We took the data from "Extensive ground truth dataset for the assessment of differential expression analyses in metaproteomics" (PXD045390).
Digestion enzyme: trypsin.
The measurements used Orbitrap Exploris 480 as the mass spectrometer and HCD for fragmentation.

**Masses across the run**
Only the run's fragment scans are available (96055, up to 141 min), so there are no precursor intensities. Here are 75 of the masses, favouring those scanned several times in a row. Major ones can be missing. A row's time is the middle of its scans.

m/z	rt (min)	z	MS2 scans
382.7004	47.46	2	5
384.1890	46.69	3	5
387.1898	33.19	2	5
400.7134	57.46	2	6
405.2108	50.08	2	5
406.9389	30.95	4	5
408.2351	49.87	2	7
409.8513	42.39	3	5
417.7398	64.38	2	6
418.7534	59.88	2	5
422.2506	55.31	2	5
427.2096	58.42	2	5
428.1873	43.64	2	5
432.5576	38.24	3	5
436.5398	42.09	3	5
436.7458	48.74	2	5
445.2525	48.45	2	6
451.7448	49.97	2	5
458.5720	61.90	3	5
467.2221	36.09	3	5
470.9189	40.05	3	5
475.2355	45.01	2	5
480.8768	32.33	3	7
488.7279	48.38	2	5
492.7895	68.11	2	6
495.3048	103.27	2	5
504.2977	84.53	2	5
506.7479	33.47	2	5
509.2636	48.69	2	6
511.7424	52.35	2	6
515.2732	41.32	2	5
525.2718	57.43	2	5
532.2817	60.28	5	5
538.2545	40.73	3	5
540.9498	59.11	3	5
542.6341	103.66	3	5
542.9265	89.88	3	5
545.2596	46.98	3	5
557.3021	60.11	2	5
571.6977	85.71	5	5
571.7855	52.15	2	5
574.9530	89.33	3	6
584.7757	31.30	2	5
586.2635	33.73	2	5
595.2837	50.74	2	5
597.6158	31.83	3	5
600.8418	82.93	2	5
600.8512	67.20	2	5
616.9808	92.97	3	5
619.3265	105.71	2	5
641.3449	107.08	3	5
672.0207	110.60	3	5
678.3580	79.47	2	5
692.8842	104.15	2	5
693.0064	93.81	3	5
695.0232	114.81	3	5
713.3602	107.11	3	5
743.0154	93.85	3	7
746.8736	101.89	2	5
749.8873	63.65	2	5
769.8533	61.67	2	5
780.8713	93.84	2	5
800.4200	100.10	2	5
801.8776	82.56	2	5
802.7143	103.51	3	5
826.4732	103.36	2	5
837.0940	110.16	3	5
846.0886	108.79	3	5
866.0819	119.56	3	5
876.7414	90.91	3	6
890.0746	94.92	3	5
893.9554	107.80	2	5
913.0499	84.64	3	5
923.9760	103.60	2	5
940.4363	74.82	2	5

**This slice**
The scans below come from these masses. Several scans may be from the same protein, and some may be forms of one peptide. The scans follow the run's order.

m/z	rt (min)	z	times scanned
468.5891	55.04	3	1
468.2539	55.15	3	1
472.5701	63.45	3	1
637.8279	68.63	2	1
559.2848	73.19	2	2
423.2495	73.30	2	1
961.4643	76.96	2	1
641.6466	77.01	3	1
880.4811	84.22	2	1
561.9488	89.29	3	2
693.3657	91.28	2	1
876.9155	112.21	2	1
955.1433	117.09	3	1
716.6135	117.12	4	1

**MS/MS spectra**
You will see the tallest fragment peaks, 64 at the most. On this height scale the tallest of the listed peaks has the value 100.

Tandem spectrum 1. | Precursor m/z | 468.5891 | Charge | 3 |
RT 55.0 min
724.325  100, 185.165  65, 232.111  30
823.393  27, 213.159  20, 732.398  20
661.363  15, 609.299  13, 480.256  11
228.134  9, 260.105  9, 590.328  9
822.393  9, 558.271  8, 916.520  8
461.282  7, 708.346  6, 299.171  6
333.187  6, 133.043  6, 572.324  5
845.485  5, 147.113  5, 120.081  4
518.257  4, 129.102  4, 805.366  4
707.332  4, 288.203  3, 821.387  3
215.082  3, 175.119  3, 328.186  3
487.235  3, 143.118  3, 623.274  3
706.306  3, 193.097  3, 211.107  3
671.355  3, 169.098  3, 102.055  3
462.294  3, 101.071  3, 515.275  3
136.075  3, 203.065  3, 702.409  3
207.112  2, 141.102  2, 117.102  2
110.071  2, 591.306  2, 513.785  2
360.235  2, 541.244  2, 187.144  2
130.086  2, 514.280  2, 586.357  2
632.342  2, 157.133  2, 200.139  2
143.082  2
Interpretation: C[+57.0215]VVQALAAETGRK isolated at M+1
Assignment confidence: 99%
From: Diaminopimelate epimerase (dapF, Q1MAK9, Rhizobium johnstonii)
Annotated peaks: y1 147.113; y3 360.235; y4 461.282; y5 590.328; y6 661.363; y7 732.398; y8 845.485; y9 916.520; y11++ 572.324; b2 260.105; b4 487.235; b5 558.271; b6 671.355; y1-H2O 129.102; y1-NH3 130.086; y10-H2O++ 513.785; y10-NH3++ 514.280; b5-NH3 541.244; a1 133.043; a2 232.111; int(VQA) 299.171; Q immonium 101.071; E immonium 102.055

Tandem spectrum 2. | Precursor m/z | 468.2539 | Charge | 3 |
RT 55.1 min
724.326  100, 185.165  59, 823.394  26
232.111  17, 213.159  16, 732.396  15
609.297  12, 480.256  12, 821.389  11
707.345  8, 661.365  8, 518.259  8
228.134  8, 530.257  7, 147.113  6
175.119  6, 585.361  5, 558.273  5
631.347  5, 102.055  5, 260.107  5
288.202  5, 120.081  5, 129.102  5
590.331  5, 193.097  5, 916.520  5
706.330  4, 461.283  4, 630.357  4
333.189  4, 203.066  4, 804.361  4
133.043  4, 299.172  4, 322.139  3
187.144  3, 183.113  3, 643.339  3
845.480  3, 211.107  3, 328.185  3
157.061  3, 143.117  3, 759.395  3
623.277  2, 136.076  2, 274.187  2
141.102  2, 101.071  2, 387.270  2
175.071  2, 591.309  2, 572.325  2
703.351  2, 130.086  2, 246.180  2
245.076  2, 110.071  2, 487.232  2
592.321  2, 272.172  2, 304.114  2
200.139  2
Interpretation: C[+57.0215]VVQALAAETGRK
Assignment confidence: 99%
From: Diaminopimelate epimerase (dapF, Q1MAK9, Rhizobium johnstonii)
Annotated peaks: y1 147.113; y4 461.283; y5 590.331; y6 661.365; y7 732.396; y8 845.480; y9 916.520; y11++ 572.325; b2 260.107; b4 487.232; b5 558.273; y1-H2O 129.102; y1-NH3 130.086; a1 133.043; a2 232.111; Q immonium 101.071; E immonium 102.055

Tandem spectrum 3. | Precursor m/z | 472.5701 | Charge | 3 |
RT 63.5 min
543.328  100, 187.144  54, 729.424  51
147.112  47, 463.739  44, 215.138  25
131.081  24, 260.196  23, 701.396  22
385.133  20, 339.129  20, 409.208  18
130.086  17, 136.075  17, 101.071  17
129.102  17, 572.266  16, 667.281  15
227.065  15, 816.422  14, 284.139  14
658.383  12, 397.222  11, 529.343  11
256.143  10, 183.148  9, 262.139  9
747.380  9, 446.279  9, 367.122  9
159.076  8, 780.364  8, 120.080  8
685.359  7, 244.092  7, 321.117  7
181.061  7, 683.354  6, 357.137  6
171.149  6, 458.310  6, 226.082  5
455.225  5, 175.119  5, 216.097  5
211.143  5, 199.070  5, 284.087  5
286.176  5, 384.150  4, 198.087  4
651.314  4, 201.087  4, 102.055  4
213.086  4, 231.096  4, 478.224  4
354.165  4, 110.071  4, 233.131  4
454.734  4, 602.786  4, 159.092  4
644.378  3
Interpretation: IPLAEEFHDTSR isolated at M+1
Assignment confidence: 25%
Close rivals: TIQELM[+15.9949]GHNDIK isolated at M+1, 10%
More than one sequence is compatible with the scan.
From: Diaminopimelate epimerase (dapF, Q1MAK9, Rhizobium johnstonii), if the peptide is right
Annotated peaks for the leading candidate: y1 175.119; y4 478.224; y10++ 602.786; y11++ 651.314; b2 211.143; a2 183.148; E immonium 102.055; H immonium 110.071; F immonium 120.080

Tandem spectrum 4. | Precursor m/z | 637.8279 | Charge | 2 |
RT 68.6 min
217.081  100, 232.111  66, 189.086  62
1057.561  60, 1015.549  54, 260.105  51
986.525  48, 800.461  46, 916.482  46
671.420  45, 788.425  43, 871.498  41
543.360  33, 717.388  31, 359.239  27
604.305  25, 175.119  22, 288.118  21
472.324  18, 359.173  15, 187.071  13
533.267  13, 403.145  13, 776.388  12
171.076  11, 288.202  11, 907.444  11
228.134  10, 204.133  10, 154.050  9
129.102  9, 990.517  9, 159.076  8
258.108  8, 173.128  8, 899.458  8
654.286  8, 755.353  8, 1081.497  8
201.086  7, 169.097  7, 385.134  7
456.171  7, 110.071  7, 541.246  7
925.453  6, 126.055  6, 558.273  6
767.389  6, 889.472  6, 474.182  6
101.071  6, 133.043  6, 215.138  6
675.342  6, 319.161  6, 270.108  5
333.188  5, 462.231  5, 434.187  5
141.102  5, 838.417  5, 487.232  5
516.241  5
Interpretation: SEADAEQALALR isolated at M+1
Assignment confidence: 75%
Close rivals: C[+57.0215]VVQALAAETGR, 15%
More than one sequence is compatible with the scan.
Annotated peaks for the leading candidate: y1 175.119; y2 288.202; y3 359.239; y4 472.324; y5 543.360; y6 671.420; y7 800.461; y8 871.498; y9 986.525; y10 1057.561; b2 217.081; b3 288.118; b4 403.145; b5 474.182; b3-H2O 270.108; b4-H2O 385.134; b5-H2O 456.171; a2 189.086; int(AD-CO) 159.076; int(AD) 187.071; int(EA) 201.086; int(EQ) 258.108; Q immonium 101.071

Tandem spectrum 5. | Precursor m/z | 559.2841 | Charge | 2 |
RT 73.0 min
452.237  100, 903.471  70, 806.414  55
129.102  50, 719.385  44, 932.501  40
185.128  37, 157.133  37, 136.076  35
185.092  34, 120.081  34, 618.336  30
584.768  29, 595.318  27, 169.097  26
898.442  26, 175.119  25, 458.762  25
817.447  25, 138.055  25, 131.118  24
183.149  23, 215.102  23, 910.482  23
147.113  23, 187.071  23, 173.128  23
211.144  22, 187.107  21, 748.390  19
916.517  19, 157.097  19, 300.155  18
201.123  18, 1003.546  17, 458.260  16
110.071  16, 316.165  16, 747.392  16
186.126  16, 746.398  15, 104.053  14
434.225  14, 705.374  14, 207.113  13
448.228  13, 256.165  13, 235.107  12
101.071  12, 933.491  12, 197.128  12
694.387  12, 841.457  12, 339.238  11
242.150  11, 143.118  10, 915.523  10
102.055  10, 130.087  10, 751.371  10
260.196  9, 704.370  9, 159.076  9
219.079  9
Interpretation: VDPSTGLWSR
Assignment confidence: 99%
From: Diaminopimelate epimerase (dapF, Q1MAK9, Rhizobium johnstonii)
Annotated peaks: y1 175.119; y3 448.228; y5 618.336; y6 719.385; y7 806.414; y8 903.471; y8++ 452.237; b2 215.102; a2 187.107

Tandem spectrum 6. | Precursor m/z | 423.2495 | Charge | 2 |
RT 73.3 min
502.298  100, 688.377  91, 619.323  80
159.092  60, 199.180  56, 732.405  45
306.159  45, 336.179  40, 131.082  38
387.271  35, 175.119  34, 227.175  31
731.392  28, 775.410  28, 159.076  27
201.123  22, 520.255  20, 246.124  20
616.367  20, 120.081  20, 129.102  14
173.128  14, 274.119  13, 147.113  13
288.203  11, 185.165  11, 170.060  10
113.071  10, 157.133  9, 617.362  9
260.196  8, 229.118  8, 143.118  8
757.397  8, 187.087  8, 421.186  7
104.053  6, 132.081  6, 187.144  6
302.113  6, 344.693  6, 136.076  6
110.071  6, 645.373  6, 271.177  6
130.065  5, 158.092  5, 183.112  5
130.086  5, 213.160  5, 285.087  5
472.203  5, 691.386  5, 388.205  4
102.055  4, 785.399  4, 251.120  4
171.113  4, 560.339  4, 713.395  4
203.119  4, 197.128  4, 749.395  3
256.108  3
Interpretation: ILVVDMR
Assignment confidence: 99%
From: Diaminopimelate epimerase (dapF, Q1MAK9, Rhizobium johnstonii)
Annotated peaks: y1 175.119; y2 306.159; y3 421.186; y4 520.255; y5 619.323; y6 732.405; b2 227.175; y1-NH3 158.092; a2 199.180; M immonium 104.053
Likely co-fragmented peptide: ASWDVLR [z=2] - b2 159.076; y2 288.203; y3 387.271; y4 502.298; y5 688.377; y6 775.410

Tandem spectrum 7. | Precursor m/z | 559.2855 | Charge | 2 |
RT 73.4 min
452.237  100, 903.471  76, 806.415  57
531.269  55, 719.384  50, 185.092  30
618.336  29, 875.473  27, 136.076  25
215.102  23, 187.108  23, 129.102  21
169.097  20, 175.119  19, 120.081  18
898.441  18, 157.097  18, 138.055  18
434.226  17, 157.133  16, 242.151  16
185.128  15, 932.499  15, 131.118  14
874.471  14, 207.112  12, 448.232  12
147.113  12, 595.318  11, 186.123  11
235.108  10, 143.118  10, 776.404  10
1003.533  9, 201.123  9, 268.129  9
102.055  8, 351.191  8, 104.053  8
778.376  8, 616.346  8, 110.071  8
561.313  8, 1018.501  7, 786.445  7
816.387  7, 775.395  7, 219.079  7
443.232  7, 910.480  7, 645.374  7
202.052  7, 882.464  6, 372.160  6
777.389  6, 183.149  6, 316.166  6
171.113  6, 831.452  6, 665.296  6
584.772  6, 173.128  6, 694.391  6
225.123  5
The same precursor as scan 5 and at about the same time. The peaks in common include scan 5's b2, y1, y3, y5, y6, y7, y8 and y8++.
Interpretation: VDPSTGLWSR
Assignment confidence: 99%
From: Diaminopimelate epimerase (dapF, Q1MAK9, Rhizobium johnstonii)
Annotated peaks: y1 175.119; y3 448.232; y4 561.313; y5 618.336; y6 719.384; y7 806.415; y8 903.471; y8++ 452.237; y9 1018.501; b2 215.102; y6-H2O++ 351.191; y8-H2O++ 443.232; a2 187.108; int(GL-CO) 143.118; int(PS-CO) 157.097; int(GL) 171.113; int(PS) 185.092

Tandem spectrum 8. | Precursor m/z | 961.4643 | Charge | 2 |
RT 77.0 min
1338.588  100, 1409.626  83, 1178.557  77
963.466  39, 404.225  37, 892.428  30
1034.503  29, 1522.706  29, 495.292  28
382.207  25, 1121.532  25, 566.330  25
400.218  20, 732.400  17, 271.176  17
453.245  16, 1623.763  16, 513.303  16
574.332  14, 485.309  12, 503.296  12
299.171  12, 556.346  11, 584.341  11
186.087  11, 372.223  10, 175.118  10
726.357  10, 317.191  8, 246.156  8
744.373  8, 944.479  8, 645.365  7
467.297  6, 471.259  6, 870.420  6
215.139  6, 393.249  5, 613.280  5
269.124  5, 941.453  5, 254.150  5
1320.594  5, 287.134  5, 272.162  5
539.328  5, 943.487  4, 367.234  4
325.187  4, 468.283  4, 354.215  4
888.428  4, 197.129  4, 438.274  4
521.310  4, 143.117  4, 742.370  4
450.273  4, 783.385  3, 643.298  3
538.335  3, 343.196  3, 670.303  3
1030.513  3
Interpretation: GAGLTLAC[+57.0215]GSAAC[+57.0215]SAAVSAAR
Assignment confidence: 99%
From: Diaminopimelate epimerase (dapF, Q1MAK9, Rhizobium johnstonii)
Annotated peaks: y1 175.118; y2 246.156; y3 317.191; y4 404.225; y5 503.296; y6 574.332; y7 645.365; y8 732.400; y9 892.428; y10 963.466; y11 1034.503; y12 1121.532; y13 1178.557; y14 1338.588; y15 1409.626; y16 1522.706; y17 1623.763; b3 186.087; b4 299.171; b5 400.218; b6 513.303; b7 584.341; b8 744.373; b10 888.428; b5-H2O 382.207; b6-H2O 495.292; b7-H2O 566.330; b8-H2O 726.357; b9-H2O 783.385; b10-H2O 870.420; b11-H2O 941.453; a4 271.176; a5 372.223; a6 485.309; a7 556.346; int(LT-H2O) 197.129; int(LT) 215.139; int(GLT-H2O) 254.150; int(GLT) 272.162; int(GSAA) 287.134; int(AGLT) 343.196

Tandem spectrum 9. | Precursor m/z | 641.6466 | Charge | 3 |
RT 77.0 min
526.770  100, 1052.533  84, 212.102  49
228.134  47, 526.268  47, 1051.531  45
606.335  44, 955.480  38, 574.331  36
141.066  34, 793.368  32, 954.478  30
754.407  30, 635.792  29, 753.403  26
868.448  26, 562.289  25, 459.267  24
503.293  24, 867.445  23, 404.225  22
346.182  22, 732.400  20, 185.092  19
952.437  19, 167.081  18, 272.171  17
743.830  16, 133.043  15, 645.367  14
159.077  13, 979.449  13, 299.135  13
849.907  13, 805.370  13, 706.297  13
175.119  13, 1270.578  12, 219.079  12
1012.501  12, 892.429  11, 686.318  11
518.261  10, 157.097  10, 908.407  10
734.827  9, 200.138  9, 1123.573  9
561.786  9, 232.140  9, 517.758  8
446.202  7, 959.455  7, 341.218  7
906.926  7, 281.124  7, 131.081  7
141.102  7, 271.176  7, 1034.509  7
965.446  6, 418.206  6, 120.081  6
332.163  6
Interpretation: GAGLTLAC[+57.0215]GSAAC[+57.0215]SAAVSAAR isolated at M+1
Assignment confidence: 90%
From: Diaminopimelate epimerase (dapF, Q1MAK9, Rhizobium johnstonii)
Annotated peaks: y1 175.119; y4 404.225; y5 503.293; y6 574.331; y7 645.367; y8 732.400; y9 892.429; y11 1034.509; y11++ 517.758; b11 959.455; C(cam) immonium 133.043; y11++ M+1 518.261

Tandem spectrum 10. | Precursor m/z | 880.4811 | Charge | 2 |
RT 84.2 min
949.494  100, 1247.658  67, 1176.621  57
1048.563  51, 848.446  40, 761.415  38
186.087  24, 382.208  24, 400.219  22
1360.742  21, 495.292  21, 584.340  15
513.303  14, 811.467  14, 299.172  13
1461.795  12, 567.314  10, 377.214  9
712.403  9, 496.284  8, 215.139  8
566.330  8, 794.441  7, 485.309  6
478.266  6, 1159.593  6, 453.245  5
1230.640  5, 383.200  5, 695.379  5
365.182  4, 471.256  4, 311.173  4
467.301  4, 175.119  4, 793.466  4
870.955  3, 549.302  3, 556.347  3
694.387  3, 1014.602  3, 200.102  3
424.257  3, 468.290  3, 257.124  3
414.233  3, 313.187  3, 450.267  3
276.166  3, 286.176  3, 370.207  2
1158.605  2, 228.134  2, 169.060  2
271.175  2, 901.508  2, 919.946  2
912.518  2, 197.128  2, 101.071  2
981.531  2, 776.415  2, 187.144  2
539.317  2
Interpretation: ANITLAQVTSPTSVTTR
Assignment confidence: 99%
From: Diaminopimelate epimerase (dapF, Q1MAK9, Rhizobium johnstonii)
Annotated peaks: y1 175.119; y2 276.166; y3 377.214; y7 761.415; y8 848.446; y9 949.494; y10 1048.563; y11 1176.621; y12 1247.658; y13 1360.742; y14 1461.795; b2 186.087; b3 299.172; b4 400.219; b5 513.303; b6 584.340; b7 712.403; b8 811.467; b9 912.518; y11-H2O 1158.605; y11-NH3 1159.593; y12-NH3 1230.640; b2-NH3 169.060; b4-H2O 382.208; b5-H2O 495.292; b6-H2O 566.330; b6-NH3 567.314; b7-H2O 694.387; b8-NH3 794.441; b10-H2O 981.531; a3 271.175; a5 485.309; a6 556.347; int(IT-CO) 187.144; int(IT-H2O) 197.128; int(AQ) 200.102; int(IT) 215.139; int(NI) 228.134; int(TLA) 286.176; int(LAQ) 313.187; int(TLAQ) 414.233; Q immonium 101.071

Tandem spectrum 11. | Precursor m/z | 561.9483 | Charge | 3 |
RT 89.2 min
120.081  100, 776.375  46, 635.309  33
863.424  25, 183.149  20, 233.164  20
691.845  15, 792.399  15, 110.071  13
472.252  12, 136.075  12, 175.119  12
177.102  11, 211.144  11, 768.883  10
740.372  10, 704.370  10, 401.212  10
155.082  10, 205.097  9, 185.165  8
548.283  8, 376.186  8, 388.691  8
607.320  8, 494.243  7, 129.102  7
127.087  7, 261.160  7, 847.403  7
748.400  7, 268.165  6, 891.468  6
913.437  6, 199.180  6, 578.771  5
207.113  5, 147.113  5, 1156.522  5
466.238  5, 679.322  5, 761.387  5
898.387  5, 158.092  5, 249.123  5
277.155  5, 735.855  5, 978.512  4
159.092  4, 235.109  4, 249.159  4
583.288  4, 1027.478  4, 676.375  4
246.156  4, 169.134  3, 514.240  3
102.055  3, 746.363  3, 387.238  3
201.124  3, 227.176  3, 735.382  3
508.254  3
Interpretation: FGPLLENHPMFPER
Assignment confidence: 99%
From: Diaminopimelate epimerase (dapF, Q1MAK9, Rhizobium johnstonii)
Annotated peaks: y1 175.119; y3 401.212; y4 548.283; y5 679.322; y6 776.375; y6++ 388.691; y7 913.437; y8 1027.478; y8++ 514.240; y9 1156.522; y10++ 635.309; y11++ 691.845; y12++ 740.372; y13++ 768.883; b2 205.097; y1-NH3 158.092; b13-H2O++ 746.363; a2 177.102; int(GP-CO) 127.087; int(GP) 155.082; int(PL-CO) 183.149; int(LL-CO) 199.180; int(PL) 211.144; int(LL) 227.176; int(GPL) 268.165; int(PLLENH) 704.370; E immonium 102.055; H immonium 110.071; F immonium 120.081

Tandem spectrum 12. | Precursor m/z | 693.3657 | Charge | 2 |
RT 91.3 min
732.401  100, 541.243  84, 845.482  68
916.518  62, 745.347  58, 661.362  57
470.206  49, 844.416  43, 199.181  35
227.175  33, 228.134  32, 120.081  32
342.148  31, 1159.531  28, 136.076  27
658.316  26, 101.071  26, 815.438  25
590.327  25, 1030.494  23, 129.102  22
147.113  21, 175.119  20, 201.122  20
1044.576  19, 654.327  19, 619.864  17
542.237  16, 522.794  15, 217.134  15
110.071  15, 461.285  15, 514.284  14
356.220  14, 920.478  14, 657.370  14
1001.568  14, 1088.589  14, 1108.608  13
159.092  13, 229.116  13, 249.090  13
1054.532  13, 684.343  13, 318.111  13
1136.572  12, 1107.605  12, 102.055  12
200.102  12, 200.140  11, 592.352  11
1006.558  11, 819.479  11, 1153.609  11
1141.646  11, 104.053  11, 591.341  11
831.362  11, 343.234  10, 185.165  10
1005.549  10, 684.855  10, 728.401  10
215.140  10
Compared with scan 2, this peptide measures about 17.02 Da lighter. The peaks in common include scan 2's y1, y4, y5, y6, y7, y8 and y9. Shifted by that mass: that scan's b4 to 470.206, b5 to 541.243.
Interpretation: C[+39.9949]VVQALAAETGRK
Assignment confidence: 70%
From: Diaminopimelate epimerase (dapF, Q1MAK9, Rhizobium johnstonii), if the peptide is right
Annotated peaks: y1 147.113; y4 461.285; y5 590.327; y6 661.362; y7 732.401; y8 845.482; y9 916.518; y10 1044.576; y10++ 522.794; b3 342.148; b4 470.206; b5 541.243; b6 654.327; y1-H2O 129.102; y10-NH3++ 514.284; prec-NH3++ 684.855; int(QA) 200.102; int(VQ-CO) 200.140; int(VQ) 228.134; Q immonium 101.071; E immonium 102.055

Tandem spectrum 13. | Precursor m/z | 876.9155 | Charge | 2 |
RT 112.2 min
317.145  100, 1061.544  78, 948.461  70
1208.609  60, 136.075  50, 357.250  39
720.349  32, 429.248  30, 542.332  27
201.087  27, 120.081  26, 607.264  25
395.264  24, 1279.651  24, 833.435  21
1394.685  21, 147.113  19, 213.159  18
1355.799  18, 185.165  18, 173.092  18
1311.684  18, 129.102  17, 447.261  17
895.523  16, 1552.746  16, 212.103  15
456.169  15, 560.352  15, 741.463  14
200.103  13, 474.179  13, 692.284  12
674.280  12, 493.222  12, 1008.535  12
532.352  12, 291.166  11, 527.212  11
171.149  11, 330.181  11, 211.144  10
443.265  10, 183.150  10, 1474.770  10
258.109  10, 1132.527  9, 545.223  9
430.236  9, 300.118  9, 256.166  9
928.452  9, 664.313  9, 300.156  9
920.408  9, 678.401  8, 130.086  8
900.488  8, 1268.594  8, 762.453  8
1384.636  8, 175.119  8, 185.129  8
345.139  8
Interpretation: AEGTDAFIDILNSDGSK
Assignment confidence: 99%
From: Diaminopimelate epimerase (dapF, Q1MAK9, Rhizobium johnstonii)
Annotated peaks: y1 147.113; y3 291.166; y5 493.222; y6 607.264; y7 720.349; y8 833.435; y9 948.461; y10 1061.544; y11 1208.609; y12 1279.651; y13 1394.685; y15 1552.746; b2 201.087; b3 258.109; b5 474.179; b6 545.223; b7 692.284; b9 920.408; y1-H2O 129.102; y1-NH3 130.086; b5-H2O 456.169; b6-H2O 527.212; b7-H2O 674.280; a2 173.092; int(GTDA) 345.139; F immonium 120.081

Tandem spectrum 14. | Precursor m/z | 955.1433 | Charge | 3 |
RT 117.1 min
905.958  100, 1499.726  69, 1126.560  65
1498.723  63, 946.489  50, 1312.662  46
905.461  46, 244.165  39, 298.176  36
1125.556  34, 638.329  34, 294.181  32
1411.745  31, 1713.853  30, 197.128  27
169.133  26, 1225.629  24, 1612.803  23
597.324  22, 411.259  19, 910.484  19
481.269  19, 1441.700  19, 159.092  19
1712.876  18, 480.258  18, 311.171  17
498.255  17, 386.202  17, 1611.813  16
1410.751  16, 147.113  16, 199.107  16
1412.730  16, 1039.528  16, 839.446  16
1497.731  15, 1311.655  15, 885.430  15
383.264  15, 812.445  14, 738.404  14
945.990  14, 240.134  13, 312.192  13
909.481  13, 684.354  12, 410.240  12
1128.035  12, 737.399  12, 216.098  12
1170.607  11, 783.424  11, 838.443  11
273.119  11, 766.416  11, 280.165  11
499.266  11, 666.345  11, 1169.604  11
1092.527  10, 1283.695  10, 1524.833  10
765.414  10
Interpretation: VTPAAAVALNADPQTEFDQIMAIHDPK
Assignment confidence: 60%
From: Diaminopimelate epimerase (dapF, Q1MAK9, Rhizobium johnstonii), if the peptide is right
Annotated peaks: y1 147.113; y2 244.165; y15++ 885.430; b3 298.176; b3-H2O 280.165
Likely co-fragmented peptide: VPTLGESVSEATVGTWFK [z=2] - b2 197.128; y2 294.181; b4 411.259; y3 480.258; b6 597.324; y5 638.329; b7 684.354; y6 737.399; b8 783.424; y7 838.443; y8 909.481; y10 1125.556; y12 1311.655; y14 1497.731

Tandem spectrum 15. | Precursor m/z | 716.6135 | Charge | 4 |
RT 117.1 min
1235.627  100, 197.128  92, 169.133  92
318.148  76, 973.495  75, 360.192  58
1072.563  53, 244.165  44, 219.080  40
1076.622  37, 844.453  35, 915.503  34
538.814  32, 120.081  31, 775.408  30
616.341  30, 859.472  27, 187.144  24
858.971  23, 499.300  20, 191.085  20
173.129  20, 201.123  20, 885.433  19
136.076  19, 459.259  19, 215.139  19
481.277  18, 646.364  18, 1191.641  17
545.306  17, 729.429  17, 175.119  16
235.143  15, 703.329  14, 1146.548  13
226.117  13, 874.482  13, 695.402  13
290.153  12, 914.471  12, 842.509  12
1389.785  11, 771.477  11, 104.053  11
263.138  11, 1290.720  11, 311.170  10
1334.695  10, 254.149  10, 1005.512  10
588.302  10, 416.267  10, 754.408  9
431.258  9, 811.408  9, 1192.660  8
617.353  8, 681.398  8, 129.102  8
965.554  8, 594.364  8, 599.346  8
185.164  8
Interpretation: VTPAAAVALNADPQTEFDQIMAIHDPK
Assignment confidence: 60%
From: Diaminopimelate epimerase (dapF, Q1MAK9, Rhizobium johnstonii), if the peptide is right
Annotated peaks: y2 244.165; y7 811.408; y15++ 885.433; b2 201.123; b8 681.398; b13 1191.641; y1-H2O 129.102; a2 173.129; M immonium 104.053; F immonium 120.081
Likely co-fragmented peptide: M[+15.9949]AVIGNGVVVDPHALIAEIGR [z=3] - y1 175.119; b2 219.080; b3 318.148; y5 545.306; y7 771.477; y8 842.509; y10 1076.622; y12 1290.720; y13 1389.785

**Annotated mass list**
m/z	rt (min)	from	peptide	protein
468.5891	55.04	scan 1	C[+57.0215]VVQALAAETGRK isolated at M+1	dapF
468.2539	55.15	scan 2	C[+57.0215]VVQALAAETGRK	dapF
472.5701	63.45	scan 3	IPLAEEFHDTSR isolated at M+1 (only a guess)	dapF, if the peptide is right
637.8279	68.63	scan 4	SEADAEQALALR isolated at M+1 (uncertain)	-
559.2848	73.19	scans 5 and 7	VDPSTGLWSR	dapF
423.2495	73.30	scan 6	ILVVDMR	dapF
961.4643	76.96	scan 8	GAGLTLAC[+57.0215]GSAAC[+57.0215]SAAVSAAR	dapF
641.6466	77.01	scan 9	GAGLTLAC[+57.0215]GSAAC[+57.0215]SAAVSAAR isolated at M+1	dapF
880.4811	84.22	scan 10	ANITLAQVTSPTSVTTR	dapF
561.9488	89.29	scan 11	FGPLLENHPMFPER	dapF
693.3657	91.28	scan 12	C[+39.9949]VVQALAAETGRK (uncertain)	dapF, if the peptide is right
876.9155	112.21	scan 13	AEGTDAFIDILNSDGSK	dapF
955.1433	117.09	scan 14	VTPAAAVALNADPQTEFDQIMAIHDPK (uncertain)	dapF, if the peptide is right
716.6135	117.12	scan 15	VTPAAAVALNADPQTEFDQIMAIHDPK (uncertain)	dapF, if the peptide is right

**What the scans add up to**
- Scans 1, 2, 5, 6, 7, 8, 9, 10, 11 and 13: 7 peptides of Diaminopimelate epimerase (dapF, Q1MAK9, Rhizobium johnstonii). These scans cover residues 20-26, 59-75, 85-97, 185-215, 220-240 and 286-295 of its 304 residues. Scans 3, 12, 14 and 15 may belong here too.